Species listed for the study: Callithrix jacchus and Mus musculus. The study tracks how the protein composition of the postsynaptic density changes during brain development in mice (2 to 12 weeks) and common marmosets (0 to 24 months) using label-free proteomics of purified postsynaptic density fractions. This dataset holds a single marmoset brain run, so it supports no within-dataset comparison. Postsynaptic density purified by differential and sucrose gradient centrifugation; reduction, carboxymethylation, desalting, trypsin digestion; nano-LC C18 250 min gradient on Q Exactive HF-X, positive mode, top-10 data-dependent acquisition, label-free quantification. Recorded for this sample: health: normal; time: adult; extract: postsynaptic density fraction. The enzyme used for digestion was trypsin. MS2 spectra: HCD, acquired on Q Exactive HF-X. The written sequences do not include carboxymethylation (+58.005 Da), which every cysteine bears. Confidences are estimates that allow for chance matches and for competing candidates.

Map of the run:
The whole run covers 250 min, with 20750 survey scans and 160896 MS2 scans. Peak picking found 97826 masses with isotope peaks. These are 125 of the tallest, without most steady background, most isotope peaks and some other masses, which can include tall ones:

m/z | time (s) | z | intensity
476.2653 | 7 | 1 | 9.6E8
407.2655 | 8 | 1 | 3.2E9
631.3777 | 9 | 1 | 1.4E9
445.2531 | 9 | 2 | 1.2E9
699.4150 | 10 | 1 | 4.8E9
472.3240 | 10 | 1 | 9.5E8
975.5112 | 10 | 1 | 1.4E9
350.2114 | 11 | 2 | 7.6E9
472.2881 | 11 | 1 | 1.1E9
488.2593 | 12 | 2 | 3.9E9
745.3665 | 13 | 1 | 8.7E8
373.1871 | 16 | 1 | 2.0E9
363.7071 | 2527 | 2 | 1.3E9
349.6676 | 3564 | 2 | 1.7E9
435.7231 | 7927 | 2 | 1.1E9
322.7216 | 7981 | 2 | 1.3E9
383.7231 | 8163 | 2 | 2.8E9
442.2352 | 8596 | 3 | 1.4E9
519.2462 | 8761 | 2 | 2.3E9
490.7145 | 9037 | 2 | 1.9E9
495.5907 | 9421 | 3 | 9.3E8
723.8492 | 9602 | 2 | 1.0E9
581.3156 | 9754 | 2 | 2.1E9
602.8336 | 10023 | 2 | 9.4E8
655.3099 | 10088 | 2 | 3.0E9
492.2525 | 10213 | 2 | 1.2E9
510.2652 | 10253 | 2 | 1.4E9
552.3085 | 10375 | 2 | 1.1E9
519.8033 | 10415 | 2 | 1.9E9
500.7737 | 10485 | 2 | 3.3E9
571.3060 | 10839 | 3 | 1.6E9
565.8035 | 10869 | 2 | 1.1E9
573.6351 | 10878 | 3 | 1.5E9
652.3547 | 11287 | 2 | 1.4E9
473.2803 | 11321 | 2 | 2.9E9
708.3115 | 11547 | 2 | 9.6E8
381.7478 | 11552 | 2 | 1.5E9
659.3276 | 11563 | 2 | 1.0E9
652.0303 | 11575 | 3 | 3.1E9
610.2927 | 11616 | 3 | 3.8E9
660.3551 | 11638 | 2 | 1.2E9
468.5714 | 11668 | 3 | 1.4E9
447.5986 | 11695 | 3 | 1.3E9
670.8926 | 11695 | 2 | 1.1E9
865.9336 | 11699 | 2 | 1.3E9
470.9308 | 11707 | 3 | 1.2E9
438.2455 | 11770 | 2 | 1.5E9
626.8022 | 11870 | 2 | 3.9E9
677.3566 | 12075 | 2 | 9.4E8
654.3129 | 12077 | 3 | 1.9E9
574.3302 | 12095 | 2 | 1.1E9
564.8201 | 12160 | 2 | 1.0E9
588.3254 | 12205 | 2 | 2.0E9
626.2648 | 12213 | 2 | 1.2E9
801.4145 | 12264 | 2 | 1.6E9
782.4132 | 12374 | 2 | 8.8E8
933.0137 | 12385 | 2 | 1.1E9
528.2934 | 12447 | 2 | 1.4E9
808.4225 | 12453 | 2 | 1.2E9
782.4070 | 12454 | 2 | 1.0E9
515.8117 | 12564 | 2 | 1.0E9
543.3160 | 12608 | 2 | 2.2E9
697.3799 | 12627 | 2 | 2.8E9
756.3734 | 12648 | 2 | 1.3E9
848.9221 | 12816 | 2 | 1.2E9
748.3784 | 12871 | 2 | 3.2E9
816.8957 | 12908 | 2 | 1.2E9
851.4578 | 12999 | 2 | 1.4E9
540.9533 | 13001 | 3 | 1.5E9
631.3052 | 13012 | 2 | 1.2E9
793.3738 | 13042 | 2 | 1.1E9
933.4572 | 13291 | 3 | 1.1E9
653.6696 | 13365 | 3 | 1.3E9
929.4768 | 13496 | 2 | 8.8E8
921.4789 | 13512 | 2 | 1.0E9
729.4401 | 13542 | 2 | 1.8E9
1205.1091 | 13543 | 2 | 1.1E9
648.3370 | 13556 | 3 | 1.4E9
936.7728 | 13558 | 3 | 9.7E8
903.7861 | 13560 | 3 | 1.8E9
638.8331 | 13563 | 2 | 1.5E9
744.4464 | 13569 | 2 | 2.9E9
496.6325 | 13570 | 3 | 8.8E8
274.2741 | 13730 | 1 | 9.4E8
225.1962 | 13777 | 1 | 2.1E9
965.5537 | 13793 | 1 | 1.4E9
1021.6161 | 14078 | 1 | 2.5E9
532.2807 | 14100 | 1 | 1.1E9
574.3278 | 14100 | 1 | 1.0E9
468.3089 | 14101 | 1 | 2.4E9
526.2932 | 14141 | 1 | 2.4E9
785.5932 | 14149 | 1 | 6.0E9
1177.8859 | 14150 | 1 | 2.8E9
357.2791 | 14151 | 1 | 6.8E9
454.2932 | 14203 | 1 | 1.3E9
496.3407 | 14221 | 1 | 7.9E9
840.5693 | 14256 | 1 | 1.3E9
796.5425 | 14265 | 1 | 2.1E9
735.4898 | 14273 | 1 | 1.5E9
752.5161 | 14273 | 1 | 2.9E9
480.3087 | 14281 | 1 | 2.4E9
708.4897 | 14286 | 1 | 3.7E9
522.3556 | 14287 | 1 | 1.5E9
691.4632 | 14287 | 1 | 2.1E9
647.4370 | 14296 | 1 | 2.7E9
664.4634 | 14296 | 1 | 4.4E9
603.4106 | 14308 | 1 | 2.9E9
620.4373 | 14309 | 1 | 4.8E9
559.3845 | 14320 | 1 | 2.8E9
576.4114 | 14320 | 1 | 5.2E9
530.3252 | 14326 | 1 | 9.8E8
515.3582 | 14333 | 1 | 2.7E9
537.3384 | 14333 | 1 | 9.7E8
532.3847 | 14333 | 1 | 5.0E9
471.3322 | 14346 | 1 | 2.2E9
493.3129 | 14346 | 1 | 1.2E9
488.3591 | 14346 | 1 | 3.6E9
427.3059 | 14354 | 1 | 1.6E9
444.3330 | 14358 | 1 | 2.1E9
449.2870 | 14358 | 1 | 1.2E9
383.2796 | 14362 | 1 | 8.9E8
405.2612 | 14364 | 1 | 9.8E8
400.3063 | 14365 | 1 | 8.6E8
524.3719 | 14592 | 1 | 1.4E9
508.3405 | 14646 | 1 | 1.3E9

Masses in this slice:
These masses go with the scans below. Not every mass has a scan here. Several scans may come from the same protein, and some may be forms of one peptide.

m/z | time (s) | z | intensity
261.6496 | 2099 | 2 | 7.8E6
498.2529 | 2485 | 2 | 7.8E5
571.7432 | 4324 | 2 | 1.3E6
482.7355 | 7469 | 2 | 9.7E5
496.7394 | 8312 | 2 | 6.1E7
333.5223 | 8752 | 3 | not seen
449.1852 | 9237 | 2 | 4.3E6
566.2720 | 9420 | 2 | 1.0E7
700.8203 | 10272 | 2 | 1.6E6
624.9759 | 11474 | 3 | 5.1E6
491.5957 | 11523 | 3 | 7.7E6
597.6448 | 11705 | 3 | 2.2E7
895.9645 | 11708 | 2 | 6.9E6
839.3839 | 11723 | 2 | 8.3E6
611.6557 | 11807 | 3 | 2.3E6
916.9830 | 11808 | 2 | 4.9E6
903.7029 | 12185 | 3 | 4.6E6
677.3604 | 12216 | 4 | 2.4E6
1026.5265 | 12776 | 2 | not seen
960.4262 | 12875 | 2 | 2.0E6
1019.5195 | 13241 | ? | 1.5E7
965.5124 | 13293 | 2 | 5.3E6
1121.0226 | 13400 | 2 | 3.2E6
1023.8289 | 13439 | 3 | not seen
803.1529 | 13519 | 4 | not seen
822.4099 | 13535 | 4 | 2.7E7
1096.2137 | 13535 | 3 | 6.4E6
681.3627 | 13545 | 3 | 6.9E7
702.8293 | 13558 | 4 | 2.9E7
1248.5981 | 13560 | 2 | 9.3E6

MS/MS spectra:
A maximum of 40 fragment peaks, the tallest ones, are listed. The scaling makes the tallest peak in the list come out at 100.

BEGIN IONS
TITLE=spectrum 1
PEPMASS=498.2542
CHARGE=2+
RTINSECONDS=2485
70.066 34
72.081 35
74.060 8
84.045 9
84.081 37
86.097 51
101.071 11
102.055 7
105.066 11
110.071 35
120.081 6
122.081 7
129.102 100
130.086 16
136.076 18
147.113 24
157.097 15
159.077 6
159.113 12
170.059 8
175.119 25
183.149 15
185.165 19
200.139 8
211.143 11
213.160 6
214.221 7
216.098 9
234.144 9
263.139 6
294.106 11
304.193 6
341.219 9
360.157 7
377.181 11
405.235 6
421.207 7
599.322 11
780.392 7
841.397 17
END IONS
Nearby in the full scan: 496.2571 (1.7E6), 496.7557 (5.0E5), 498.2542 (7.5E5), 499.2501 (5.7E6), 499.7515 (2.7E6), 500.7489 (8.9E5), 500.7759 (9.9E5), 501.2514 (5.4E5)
Ions assigned: none made
Top hit: not identified

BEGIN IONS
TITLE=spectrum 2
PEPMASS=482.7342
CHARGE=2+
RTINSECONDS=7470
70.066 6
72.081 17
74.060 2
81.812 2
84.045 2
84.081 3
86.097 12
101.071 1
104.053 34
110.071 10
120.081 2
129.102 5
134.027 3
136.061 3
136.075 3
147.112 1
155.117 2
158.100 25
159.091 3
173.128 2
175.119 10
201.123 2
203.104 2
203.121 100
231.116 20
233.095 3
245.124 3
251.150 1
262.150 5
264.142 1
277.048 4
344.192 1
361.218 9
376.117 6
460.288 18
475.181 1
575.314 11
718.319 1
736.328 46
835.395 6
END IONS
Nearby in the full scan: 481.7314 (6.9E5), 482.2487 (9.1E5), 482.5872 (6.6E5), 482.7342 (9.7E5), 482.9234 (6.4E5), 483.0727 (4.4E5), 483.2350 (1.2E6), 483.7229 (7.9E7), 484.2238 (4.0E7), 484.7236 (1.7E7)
Ions assigned: none made
Top hit: unassigned
A peptide near this m/z would explain some peaks: MVCDVVSR (2+), giving y1 (175.12) | b2 (231.12) | y2 (262.15) | y3 (361.22) | y4 (460.29) | y5 (575.31) | y6 (736.33) | y7 (835.40)

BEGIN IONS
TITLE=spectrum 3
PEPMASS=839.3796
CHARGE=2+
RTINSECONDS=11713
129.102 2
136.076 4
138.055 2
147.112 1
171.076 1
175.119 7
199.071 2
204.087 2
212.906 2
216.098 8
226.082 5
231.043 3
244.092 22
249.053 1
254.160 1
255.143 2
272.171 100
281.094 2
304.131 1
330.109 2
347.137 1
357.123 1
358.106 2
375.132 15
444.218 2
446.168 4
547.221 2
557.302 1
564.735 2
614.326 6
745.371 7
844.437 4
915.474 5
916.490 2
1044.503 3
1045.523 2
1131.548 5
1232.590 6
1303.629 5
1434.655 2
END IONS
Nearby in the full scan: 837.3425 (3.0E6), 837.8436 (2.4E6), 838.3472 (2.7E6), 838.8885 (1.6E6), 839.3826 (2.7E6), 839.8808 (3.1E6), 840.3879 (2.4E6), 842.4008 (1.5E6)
Ions assigned: y1 (175.12) | y2 (272.17) | y4 (444.22) | y5 (557.30) | y6 (614.33) | y7 (745.37) | y8 (844.44) | y9 (915.47) | y10 (1044.50) | y11 (1131.55) | y12 (1232.59) | y13 (1303.63) | y14 (1434.66) | b2 (244.09) | b3 (375.13) | b4 (446.17) | b5 (547.22) | y2-18 (254.16) | y2-17 (255.14) | b2-18 (226.08) | b3-18 (357.12) | b3-17 (358.11) | a2 (216.10) | a3 (347.14) | int(MAT) (304.13)
Top hit: NEMATSEAVMGLGDPR 0.99

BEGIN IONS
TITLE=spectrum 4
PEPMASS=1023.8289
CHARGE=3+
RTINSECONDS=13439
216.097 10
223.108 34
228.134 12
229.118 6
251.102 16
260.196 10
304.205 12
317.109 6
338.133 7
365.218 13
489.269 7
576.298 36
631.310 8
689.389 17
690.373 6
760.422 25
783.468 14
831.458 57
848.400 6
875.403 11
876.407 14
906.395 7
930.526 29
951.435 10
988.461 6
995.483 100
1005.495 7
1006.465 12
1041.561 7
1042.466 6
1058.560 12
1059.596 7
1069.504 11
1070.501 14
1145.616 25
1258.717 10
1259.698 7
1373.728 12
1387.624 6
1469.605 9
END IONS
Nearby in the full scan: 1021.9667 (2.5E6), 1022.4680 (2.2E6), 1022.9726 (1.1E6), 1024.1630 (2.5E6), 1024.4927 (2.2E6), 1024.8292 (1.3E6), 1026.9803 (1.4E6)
Ions assigned: y2 (260.20) | y4 (489.27) | y5 (576.30) | y6 (689.39) | y7 (760.42) | y8 (831.46) | y9 (930.53) | y11 (1145.62) | y12 (1258.72) | y13 (1373.73) | b2 (251.10) | b3 (338.13) | b14 (1469.61) | b17^2 (906.40) | b19^2 (1006.47) | y10-17 (1041.56) | a2 (223.11) | int(SQ) (216.10) | int(NL) (228.13) | int(LD) (229.12) | int(SND) (317.11)
Top hit: SYSSSSGSLM(ox)HSLENLDLSQVAAISNDLK 0.99

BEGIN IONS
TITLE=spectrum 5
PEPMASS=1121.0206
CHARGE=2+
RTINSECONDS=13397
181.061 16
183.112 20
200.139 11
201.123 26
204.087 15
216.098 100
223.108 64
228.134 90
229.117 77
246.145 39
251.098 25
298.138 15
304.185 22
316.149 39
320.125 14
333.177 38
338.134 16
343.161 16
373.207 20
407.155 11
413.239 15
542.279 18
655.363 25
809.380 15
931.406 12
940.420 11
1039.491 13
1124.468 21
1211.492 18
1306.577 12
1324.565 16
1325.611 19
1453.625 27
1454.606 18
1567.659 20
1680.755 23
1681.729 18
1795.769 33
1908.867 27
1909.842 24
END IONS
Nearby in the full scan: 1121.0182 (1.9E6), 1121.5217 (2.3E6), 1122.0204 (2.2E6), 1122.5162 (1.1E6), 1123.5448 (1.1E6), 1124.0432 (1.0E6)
Ions assigned: y2 (246.15) | y3 (333.18) | b2 (251.10) | b3 (338.13) | b11 (1124.47) | b12 (1211.49) | b13 (1324.57) | b14 (1453.63) | b15 (1567.66) | b16 (1680.76) | b17 (1795.77) | b18 (1908.87) | y2-18 (228.13) | y2-17 (229.12) | y3-17 (316.15) | b3-18 (320.13) | b4-18 (407.16) | b13-18 (1306.58) | a2 (223.11) | int(SL-18) (183.11) | int(SL) (201.12) | int(SQ) (216.10) | int(NLD) (343.16)
Top hit: SYSSSSGSLMHSLENLDLSQV 0.99

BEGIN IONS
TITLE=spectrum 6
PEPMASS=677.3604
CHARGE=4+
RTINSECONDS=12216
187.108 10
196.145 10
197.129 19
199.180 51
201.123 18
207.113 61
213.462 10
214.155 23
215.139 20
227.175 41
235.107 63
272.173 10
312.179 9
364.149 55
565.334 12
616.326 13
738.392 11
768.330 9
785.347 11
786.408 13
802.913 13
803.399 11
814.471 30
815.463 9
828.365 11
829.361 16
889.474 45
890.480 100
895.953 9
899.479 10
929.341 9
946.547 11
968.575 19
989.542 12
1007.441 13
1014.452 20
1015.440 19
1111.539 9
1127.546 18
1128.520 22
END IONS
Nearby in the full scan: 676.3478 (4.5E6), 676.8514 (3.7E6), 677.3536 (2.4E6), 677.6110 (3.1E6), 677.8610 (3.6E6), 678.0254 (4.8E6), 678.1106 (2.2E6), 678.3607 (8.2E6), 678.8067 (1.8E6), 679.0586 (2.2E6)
Ions assigned: y8 (814.47) | y14^2 (738.39) | y15^2 (802.91) | y17^2 (895.95) | b7 (803.40) | b8-17 (899.48)
Top hit: AQIQYAQISVEMDVSTKPDLSAALK 0.60

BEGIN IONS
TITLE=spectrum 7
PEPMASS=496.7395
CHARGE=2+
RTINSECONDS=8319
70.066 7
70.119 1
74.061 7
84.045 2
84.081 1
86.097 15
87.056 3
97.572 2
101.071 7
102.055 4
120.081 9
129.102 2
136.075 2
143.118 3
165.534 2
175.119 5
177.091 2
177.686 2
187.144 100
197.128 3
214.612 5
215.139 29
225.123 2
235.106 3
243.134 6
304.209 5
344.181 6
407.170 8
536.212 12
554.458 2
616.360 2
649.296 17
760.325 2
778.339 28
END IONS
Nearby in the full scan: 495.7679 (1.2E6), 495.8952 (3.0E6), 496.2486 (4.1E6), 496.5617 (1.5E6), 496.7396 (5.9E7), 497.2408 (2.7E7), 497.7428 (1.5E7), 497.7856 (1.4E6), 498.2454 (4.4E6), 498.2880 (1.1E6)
Ions assigned: y1 (175.12) | y3 (407.17) | y4 (536.21) | y5 (649.30) | y6 (778.34) | b2 (215.14) | b3 (344.18) | y6-18 (760.33) | b2-18 (197.13) | a1 (74.06) | a2 (187.14) | int(LE-18) (225.12) | int(LE) (243.13) | immonium E-18 (84.05) | immonium L/I (86.10) | immonium E (102.06)
Top hit: TLEIEACR 0.99

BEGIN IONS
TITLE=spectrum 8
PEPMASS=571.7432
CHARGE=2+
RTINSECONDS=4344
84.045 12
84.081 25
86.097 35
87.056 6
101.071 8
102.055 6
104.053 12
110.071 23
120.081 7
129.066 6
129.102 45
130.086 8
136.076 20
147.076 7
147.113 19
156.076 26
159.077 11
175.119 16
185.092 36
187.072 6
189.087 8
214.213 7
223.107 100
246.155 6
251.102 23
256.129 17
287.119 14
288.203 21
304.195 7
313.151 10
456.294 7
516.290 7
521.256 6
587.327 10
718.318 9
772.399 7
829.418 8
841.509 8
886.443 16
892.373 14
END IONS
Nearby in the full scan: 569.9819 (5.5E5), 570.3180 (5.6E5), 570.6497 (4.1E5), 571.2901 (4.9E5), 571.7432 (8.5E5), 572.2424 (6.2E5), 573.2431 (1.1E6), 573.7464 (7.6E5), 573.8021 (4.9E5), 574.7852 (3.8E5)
Ions assigned: y1 (156.08) | y2 (287.12) | y7 (718.32) | y9 (892.37) | b2 (251.10) | a2 (223.11) | immonium L/I (86.10) | immonium M (104.05) | immonium H (110.07) | immonium Y (136.08)
Top hit: SYSSSSGSLMH 0.65

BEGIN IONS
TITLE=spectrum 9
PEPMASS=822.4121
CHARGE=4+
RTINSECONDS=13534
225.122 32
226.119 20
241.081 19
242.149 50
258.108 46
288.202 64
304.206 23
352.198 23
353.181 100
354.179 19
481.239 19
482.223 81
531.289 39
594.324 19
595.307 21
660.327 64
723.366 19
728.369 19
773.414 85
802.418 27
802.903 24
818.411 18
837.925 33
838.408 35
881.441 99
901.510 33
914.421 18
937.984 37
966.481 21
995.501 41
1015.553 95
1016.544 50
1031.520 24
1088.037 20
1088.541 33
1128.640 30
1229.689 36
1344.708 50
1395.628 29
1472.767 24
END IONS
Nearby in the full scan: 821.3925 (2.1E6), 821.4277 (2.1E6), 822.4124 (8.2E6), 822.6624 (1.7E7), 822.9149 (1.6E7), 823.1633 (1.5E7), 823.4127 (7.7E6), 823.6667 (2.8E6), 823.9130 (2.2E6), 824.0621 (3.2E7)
Ions assigned: y2 (288.20) | y4 (531.29) | y5 (660.33) | y6 (773.41) | y7 (901.51) | y8 (1015.55) | y9 (1128.64) | y10 (1229.69) | y11 (1344.71) | y12 (1472.77) | y14^2 (837.93) | y15^2 (881.44) | y16^2 (937.98) | y17^2 (995.50) | y19^2 (1088.04) | b2 (242.15) | y12-17^2 (728.37) | b2-17 (225.12) | b3-18 (352.20) | b3-17 (353.18) | b4-18 (481.24) | b4-17 (482.22) | b5-18 (594.32) | b5-17 (595.31) | b6-18 (723.37) | b8-18 (966.48) | b12-17 (1395.63) | int(QE) (258.11) | y19^2+i (1088.54)
Top hit: QLQELEDKQNADISAMQDTINKLENELR 0.99

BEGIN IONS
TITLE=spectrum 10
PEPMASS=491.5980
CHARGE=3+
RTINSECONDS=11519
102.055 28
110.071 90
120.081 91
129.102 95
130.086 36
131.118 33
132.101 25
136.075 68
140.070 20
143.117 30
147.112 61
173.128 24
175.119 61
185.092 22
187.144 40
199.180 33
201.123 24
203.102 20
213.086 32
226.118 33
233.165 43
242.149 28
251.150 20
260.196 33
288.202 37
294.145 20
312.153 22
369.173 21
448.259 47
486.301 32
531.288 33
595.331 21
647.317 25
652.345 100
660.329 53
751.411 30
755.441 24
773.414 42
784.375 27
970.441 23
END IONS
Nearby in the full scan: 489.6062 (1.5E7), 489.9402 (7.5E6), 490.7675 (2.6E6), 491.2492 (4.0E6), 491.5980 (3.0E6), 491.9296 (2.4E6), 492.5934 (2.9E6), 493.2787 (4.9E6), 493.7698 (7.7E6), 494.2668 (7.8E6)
Compared with scan 9, the neutral mass is about 1813.85 Da lighter. Recurring here: scan 9's y2, y4, y5 and y6.
Ions assigned: y1 (175.12) | y2 (288.20) | y4 (531.29) | y5 (660.33) | y6 (773.41) | immonium E (102.06)
Top hit: QDTINKLENELR 0.85

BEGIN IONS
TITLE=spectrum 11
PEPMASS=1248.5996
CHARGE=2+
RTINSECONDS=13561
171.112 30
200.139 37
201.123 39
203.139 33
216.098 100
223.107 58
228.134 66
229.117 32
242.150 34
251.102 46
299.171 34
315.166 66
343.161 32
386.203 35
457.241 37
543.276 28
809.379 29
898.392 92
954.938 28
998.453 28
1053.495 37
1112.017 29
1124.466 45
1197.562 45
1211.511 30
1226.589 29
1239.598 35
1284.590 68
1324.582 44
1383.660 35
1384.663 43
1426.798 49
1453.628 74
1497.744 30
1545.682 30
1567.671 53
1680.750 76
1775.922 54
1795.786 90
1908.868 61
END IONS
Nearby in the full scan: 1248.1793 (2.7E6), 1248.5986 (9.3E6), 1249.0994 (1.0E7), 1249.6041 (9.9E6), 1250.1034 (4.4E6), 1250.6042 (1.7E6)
Compared with scan 5, this peptide measures about 255.16 Da heavier. Recurring here: scan 5's b11, b12, b13, b14, b15, b16, b17 and b18.
Ions assigned: y2 (203.14) | b2 (251.10) | b11 (1124.47) | b12 (1211.51) | b13 (1324.58) | b14 (1453.63) | b15 (1567.67) | b16 (1680.75) | b17 (1795.79) | b17^2 (898.39) | b18 (1908.87) | b18^2 (954.94) | b19^2 (998.45) | b21^2 (1112.02) | a2 (223.11) | precursor-18^2 (1239.60) | int(VA) (171.11) | int(NL-28) (200.14) | int(SL) (201.12) | int(SQ) (216.10) | int(NL) (228.13) | int(LD) (229.12) | int(VAA) (242.15) | int(QVA) (299.17) | int(SQV) (315.17) | int(NLD) (343.16) | int(SQVA) (386.20)
Top hit: SYSSSSGSLMHSLENLDLSQVAAI 0.99

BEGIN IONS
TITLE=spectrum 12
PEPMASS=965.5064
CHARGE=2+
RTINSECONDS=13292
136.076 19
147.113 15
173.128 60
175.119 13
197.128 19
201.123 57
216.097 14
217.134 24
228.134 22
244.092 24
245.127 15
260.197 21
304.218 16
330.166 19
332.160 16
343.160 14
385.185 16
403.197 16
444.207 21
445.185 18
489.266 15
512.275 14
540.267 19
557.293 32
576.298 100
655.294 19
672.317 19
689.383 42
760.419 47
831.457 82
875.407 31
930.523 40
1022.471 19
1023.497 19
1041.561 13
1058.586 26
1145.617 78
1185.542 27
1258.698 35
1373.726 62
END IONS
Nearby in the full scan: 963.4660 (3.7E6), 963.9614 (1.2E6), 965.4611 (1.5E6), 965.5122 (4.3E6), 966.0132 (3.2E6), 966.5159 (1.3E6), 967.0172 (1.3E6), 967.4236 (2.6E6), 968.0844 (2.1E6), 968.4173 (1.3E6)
Compared with scan 4, this peptide measures about 1139.47 Da lighter. Recurring here: that scan's y5, y6, y7, y8, y9, y11, y12 and y13.
Ions assigned: y1 (147.11) | y2 (260.20) | y4 (489.27) | y5 (576.30) | y6 (689.38) | y7 (760.42) | y8 (831.46) | y9 (930.52) | y10 (1058.59) | y11 (1145.62) | y12 (1258.70) | y13 (1373.73) | b2 (201.12) | b3 (330.17) | b4 (444.21) | b5 (557.29) | b6 (672.32) | y10-17 (1041.56) | b5-17 (540.27) | b6-17 (655.29) | a2 (173.13) | int(SQ) (216.10) | int(NL) (228.13) | int(EN) (244.09) | int(NLD) (343.16)
Top hit: SLENLDLSQVAAISNDLK 0.99

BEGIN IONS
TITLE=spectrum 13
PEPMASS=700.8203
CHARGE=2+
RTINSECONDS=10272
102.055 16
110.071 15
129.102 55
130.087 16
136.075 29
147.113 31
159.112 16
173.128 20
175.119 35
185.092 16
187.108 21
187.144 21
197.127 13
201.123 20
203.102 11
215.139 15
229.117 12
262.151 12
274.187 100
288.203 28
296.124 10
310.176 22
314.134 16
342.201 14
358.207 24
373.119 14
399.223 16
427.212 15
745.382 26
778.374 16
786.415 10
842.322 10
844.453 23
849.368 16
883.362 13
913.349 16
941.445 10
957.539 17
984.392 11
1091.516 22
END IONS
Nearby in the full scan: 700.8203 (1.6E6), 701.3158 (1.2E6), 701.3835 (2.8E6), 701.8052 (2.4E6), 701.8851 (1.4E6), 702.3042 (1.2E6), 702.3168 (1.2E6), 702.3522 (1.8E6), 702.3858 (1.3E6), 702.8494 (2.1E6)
Ions assigned: y1 (175.12) | y2 (288.20) | y6 (842.32) | y8 (984.39) | b2 (215.14) | b2-18 (197.13) | b4-18 (399.22) | a2 (187.14)
Top hit: ITTTAACM(ox)MDLR 0.45; or ITTTAACMM(ox)DLR 0.45

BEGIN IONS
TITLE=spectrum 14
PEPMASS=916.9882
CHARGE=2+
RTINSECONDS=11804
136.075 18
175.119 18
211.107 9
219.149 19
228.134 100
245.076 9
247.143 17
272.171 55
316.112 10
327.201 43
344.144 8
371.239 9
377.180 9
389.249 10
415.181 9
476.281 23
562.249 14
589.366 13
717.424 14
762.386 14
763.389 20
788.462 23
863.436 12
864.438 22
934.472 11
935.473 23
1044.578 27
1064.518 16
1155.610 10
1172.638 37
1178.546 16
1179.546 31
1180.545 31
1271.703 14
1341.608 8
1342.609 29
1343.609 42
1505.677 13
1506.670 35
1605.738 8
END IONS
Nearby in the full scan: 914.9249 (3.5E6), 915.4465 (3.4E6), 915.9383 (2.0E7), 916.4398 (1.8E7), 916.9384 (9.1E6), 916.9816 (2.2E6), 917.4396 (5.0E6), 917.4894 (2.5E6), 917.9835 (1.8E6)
Ions assigned: y1 (175.12) | y3 (389.25) | y4 (476.28) | y5 (589.37) | y6 (717.42) | y7 (788.46) | y9 (1044.58) | y10 (1172.64) | y11 (1271.70) | b2 (247.14) | b5 (562.25) | y3-18 (371.24) | y10-17 (1155.61) | a2 (219.15) | int(ADE) (316.11) | int(DEV) (344.14) | int(ADEV) (415.18)
Top hit: VFADEVQQQAQLSTIR 0.90

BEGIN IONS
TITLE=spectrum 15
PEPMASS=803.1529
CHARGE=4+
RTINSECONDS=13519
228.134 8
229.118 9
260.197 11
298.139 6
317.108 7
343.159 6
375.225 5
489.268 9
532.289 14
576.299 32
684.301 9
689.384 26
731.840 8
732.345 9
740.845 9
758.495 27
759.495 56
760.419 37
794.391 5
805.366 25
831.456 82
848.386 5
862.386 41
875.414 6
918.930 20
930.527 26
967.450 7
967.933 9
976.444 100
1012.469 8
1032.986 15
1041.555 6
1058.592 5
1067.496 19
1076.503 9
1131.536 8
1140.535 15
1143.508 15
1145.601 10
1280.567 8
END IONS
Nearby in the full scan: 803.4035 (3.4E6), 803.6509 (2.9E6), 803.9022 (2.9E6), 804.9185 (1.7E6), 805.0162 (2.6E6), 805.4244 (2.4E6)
Relative to scan 12, the neutral mass is about 1279.58 Da heavier. The peaks in common include scan 12's y2, y4, y5, y6, y7, y8, y9 and y10.
Ions assigned: y2 (260.20) | y3 (375.23) | y4 (489.27) | y5 (576.30) | y6 (689.38) | y7 (760.42) | y8 (831.46) | y9 (930.53) | y10 (1058.59) | b10 (1012.47) | b11 (1143.51) | b12 (1280.57) | b13^2 (684.30) | b14^2 (740.85) | b15^2 (805.37) | b16^2 (862.39) | b17^2 (918.93) | b18^2 (976.44) | b19^2 (1032.99) | b20^2 (1076.50) | b21^2 (1140.54) | y10-17 (1041.56) | b14-18^2 (731.84) | b18-17^2 (967.93) | b20-18^2 (1067.50) | b21-18^2 (1131.54) | int(NL) (228.13) | int(LD) (229.12) | int(SND) (317.11) | int(NLD) (343.16) | b14-18^2+i (732.35)
Top hit: RSYSSSSGSLMHSLENLDLSQVAAISNDLK 0.99

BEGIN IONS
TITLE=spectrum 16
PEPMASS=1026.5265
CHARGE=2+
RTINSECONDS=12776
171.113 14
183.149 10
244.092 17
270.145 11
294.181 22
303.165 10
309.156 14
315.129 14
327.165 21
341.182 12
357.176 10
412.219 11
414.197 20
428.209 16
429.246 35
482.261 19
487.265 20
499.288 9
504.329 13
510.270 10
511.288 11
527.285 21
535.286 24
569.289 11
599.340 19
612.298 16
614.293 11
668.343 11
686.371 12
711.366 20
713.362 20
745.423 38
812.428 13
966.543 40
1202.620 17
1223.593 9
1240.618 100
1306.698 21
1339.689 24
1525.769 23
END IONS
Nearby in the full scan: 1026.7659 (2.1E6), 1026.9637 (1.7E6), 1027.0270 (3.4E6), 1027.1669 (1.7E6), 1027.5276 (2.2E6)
Ions assigned: y10 (1240.62) | y11 (1339.69) | y12 (1525.77) | b2 (171.11) | b4 (414.20) | b5 (527.29) | b6 (713.36) | b7 (812.43) | y10-17 (1223.59) | y10-17^2 (612.30) | a5 (499.29) | int(ADQ) (315.13) | int(DQL) (357.18)
Top hit: VADQLWVPDTYFLNDKK 0.90

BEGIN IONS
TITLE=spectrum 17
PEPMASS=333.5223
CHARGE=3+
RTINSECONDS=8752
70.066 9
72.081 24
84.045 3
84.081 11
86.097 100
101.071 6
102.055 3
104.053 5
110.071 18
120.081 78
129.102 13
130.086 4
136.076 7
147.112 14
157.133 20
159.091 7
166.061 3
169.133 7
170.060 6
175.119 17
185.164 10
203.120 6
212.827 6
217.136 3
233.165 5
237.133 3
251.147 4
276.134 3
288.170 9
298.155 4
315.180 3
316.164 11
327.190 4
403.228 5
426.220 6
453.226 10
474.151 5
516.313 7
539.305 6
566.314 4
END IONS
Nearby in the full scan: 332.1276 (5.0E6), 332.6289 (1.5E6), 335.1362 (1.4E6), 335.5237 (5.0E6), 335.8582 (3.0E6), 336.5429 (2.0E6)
Ions assigned: none made
Top hit: unassigned

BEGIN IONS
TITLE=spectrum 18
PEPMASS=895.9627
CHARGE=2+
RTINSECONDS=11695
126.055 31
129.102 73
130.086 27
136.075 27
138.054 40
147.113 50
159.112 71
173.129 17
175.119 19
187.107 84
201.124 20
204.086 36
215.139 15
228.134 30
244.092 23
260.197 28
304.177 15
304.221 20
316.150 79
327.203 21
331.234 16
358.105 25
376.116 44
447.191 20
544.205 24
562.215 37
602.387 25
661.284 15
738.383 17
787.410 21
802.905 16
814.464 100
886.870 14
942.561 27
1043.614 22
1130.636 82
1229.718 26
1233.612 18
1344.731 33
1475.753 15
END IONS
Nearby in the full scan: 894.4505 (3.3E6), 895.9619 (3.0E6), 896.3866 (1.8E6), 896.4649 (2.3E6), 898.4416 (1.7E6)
Ions assigned: y1 (147.11) | y2 (260.20) | y3 (331.23) | y6 (602.39) | y8 (814.46) | y9 (942.56) | y10 (1043.61) | y11 (1130.64) | y12 (1229.72) | y13 (1344.73) | y14 (1475.75) | y14^2 (738.38) | y15^2 (802.91) | b2 (187.11) | b3 (316.15) | b4 (447.19) | b5 (562.22) | b6 (661.28) | y1-18 (129.10) | y1-17 (130.09) | b5-18 (544.21) | a2 (159.11) | int(LS-28) (173.13) | int(LS) (201.12) | int(TKP) (327.20) | int(EMD-18) (358.11) | int(EMD) (376.12)
Top hit: SVEMDVSTKPDLSAALK 0.99

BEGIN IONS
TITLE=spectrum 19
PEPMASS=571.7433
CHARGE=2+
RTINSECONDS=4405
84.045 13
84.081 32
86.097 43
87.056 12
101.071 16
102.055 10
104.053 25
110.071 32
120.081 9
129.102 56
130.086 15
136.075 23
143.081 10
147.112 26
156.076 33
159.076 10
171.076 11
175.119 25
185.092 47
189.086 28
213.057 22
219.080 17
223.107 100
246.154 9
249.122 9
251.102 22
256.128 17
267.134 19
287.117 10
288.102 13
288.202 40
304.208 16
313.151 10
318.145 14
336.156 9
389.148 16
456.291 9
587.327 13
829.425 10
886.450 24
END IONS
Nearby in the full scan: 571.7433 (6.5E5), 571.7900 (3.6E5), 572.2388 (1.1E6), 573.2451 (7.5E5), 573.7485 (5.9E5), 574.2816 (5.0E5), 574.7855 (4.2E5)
Ions assigned: y1 (156.08) | y2 (287.12) | b2 (251.10) | a2 (223.11) | immonium L/I (86.10) | immonium M (104.05) | immonium H (110.07) | immonium Y (136.08)
Top hit: SYSSSSGSLMH 0.25

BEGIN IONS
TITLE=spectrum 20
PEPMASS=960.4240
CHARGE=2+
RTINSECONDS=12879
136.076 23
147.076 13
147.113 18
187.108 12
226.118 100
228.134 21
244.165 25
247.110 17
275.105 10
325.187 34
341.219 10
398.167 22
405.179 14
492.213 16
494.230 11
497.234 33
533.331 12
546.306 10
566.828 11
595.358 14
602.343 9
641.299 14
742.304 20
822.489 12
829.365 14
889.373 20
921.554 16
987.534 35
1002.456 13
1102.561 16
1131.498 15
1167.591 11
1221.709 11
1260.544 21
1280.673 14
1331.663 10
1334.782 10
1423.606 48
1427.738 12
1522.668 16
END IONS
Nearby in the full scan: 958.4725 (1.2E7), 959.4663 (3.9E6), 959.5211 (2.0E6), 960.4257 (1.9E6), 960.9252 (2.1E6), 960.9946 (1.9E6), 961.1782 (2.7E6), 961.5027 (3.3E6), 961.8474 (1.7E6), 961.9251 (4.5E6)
Ions assigned: y1 (147.11) | y2 (244.17) | y3 (405.18) | y4 (492.21) | y6 (742.30) | y7 (889.37) | y8 (1002.46) | y9 (1131.50) | y10 (1260.54) | y11 (1423.61) | y12 (1522.67) | b4 (398.17) | b5 (497.23) | int(PQV) (325.19) | immonium Y (136.08)
Top hit: GDPQVYEELFSYSCPK 0.99
Probable co-eluting peptide: LNEHFLNTTDFLDTIK (2+), giving b2 (228.13) | b5 (641.30) | y10 (1167.59) | y11 (1280.67) | y12 (1427.74)

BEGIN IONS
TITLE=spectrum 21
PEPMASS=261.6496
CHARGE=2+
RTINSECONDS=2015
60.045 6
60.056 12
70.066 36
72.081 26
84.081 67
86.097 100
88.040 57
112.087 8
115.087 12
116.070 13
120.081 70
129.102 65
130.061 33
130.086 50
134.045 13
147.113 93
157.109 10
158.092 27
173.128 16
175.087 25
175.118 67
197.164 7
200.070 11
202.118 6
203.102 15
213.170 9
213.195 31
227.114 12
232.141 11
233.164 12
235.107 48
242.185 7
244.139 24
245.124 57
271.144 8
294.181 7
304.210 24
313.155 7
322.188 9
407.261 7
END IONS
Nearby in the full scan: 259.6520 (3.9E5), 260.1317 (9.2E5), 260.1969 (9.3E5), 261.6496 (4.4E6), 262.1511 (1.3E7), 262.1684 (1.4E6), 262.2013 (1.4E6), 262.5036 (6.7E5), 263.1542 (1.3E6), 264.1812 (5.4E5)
Ions assigned: none made
Top hit: not identified

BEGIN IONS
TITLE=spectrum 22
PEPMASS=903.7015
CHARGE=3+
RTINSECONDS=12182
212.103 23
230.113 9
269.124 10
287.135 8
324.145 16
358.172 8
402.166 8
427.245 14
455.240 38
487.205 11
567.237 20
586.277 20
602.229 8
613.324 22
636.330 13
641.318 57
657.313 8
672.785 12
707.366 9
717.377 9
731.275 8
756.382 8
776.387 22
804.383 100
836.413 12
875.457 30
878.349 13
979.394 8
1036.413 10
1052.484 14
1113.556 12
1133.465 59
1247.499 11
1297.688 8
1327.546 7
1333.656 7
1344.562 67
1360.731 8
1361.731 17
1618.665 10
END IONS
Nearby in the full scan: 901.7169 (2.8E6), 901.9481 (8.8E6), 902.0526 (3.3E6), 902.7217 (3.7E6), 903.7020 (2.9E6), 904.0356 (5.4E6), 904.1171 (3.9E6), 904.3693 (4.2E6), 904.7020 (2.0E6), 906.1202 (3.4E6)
Ions assigned: y4 (602.23) | y5 (731.28) | y6 (878.35) | y7 (979.39) | y8 (1036.41) | y9 (1133.47) | y9^2 (567.24) | y10 (1247.50) | y11 (1344.56) | y11^2 (672.79) | y13 (1618.67) | b3 (230.11) | b4 (287.14) | b5 (358.17) | y11-17 (1327.55) | b3-18 (212.10) | b4-18 (269.12)
Top hit: SAAGATEDGACVCLPNPGTFEECHR 0.99

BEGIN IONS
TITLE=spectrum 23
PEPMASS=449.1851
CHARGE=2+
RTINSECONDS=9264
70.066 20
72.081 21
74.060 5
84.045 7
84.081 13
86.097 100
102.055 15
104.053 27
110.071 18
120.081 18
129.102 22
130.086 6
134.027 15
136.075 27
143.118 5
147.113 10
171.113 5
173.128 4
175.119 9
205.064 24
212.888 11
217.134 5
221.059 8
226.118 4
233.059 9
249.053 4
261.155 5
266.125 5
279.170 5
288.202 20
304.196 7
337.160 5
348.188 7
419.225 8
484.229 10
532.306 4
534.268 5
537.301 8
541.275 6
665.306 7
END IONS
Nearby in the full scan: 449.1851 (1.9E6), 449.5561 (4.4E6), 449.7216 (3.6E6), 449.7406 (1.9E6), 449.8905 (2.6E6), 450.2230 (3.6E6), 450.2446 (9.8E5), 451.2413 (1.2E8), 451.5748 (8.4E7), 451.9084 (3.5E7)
Ions assigned: y1 (175.12) | y2 (288.20) | y4 (534.27) | y5 (665.31) | b2 (233.06) | a2 (205.06) | immonium L/I (86.10) | immonium M (104.05)
Top hit: ACMMDLR 0.35

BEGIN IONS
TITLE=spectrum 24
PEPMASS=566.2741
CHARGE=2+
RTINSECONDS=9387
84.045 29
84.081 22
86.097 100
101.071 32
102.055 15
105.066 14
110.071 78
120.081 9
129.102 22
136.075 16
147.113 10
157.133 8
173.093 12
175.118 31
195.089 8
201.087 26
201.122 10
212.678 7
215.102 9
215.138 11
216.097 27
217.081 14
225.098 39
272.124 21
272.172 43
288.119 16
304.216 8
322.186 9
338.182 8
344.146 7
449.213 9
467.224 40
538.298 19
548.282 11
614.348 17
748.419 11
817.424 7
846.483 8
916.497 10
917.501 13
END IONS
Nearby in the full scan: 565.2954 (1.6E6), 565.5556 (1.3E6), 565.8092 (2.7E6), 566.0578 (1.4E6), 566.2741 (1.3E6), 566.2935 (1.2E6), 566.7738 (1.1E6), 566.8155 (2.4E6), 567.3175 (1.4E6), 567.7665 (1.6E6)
Ions assigned: y1 (175.12) | y2 (272.17) | b2 (217.08) | b3 (288.12) | immonium E-18 (84.05) | immonium L/I (86.10) | immonium E (102.06)
Top hit: SEAVMGLGDPR 0.25

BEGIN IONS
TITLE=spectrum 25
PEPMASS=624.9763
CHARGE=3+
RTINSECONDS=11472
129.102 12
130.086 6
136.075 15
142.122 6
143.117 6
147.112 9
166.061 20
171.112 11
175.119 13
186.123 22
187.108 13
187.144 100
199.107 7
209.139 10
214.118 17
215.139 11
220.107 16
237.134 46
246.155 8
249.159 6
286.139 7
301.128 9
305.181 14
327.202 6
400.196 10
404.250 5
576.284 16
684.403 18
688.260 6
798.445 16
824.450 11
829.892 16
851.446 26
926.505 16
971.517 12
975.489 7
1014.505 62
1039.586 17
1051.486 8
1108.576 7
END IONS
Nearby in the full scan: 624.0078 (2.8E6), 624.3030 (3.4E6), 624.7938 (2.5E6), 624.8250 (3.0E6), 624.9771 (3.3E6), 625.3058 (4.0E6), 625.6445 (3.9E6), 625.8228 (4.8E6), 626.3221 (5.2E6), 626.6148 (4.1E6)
Ions assigned: y1 (147.11) | y3 (305.18) | y4 (404.25) | y8 (824.45) | y9 (971.52) | y10 (1108.58) | y15^2 (829.89) | b2 (215.14) | y1-18 (129.10) | y1-17 (130.09) | a2 (187.14) | immonium Y (136.08)
Top hit: TIGESNYHFGVTYVGTK 0.90

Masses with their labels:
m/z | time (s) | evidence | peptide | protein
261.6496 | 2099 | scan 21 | unknown | -
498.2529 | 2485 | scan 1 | unknown | -
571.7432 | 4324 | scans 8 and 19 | SYSSSSGSLMH (uncertain) | NEFL, if the peptide is right
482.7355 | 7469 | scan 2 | unknown | -
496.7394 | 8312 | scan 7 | TLEIEACR | NEFL
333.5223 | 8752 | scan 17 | unknown | -
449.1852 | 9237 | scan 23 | ACMMDLR (only a guess) | Gabrb2 (or a close relative), if the peptide is right
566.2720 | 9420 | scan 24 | SEAVMGLGDPR (only a guess) | Gabrb2, if the peptide is right
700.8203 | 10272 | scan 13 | ITTTAACM(ox)MDLR (site uncertain) | Gabrb2 (or a close relative)
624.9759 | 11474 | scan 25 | TIGESNYHFGVTYVGTK | TOMM40
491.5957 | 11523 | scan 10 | QDTINKLENELR | NEFL
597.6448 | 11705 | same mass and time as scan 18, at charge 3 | SVEMDVSTKPDLSAALK | NEFL
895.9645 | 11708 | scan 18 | SVEMDVSTKPDLSAALK | NEFL
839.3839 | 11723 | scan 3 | NEMATSEAVMGLGDPR | Gabrb2
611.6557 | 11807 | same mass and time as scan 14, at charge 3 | VFADEVQQQAQLSTIR | EIF3L
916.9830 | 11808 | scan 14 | VFADEVQQQAQLSTIR | EIF3L
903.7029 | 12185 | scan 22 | SAAGATEDGACVCLPNPGTFEECHR | TOMM40
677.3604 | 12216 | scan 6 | AQIQYAQISVEMDVSTKPDLSAALK (uncertain) | NEFL, if the peptide is right
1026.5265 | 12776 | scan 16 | VADQLWVPDTYFLNDKK | Gabrb2 (or a close relative)
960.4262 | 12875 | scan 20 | GDPQVYEELFSYSCPK | EIF3L
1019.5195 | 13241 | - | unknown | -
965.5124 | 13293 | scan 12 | SLENLDLSQVAAISNDLK | NEFL
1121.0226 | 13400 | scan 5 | SYSSSSGSLMHSLENLDLSQV | NEFL
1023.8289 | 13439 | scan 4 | SYSSSSGSLM(ox)HSLENLDLSQVAAISNDLK | NEFL
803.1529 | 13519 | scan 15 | RSYSSSSGSLMHSLENLDLSQVAAISNDLK | NEFL
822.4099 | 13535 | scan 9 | QLQELEDKQNADISAMQDTINKLENELR | NEFL
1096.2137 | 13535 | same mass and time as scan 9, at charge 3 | QLQELEDKQNADISAMQDTINKLENELR | NEFL
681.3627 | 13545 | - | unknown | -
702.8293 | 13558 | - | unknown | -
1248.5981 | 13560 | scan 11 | SYSSSSGSLMHSLENLDLSQVAAI | NEFL

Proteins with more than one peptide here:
- Scans 3, 13 and 16: 3 peptides of Gamma-aminobutyric acid receptor subunit beta-2 (Gabrb2, P63137, Mus musculus). These scans cover residues 111-127, 154-165 and 413-428 of its 512 residues. 2 of the peptides could also come from a close relative. Scans 23 and 24 may belong here too.
- Scans 4, 5, 7, 9, 10, 11, 12, 15 and 18: 9 peptides of Neurofilament light polypeptide (NEFL, F6UX82). These scans cover residues 55-84, 244-260, 317-324 and 333-360 of its 543 residues. Scans 6, 8 and 19 may belong here too.
- Scans 14 and 20: 2 peptides of Eukaryotic translation initiation factor 3 subunit L (EIF3L, A0A8I3WEP8). These scans cover residues 447-462 and 489-504 of its 607 residues.
- Scans 22 and 25: 2 peptides of Mitochondrial import receptor subunit TOM40 homolog (TOMM40, U3BA11). These scans cover residues 64-88 and 123-139 of its 361 residues.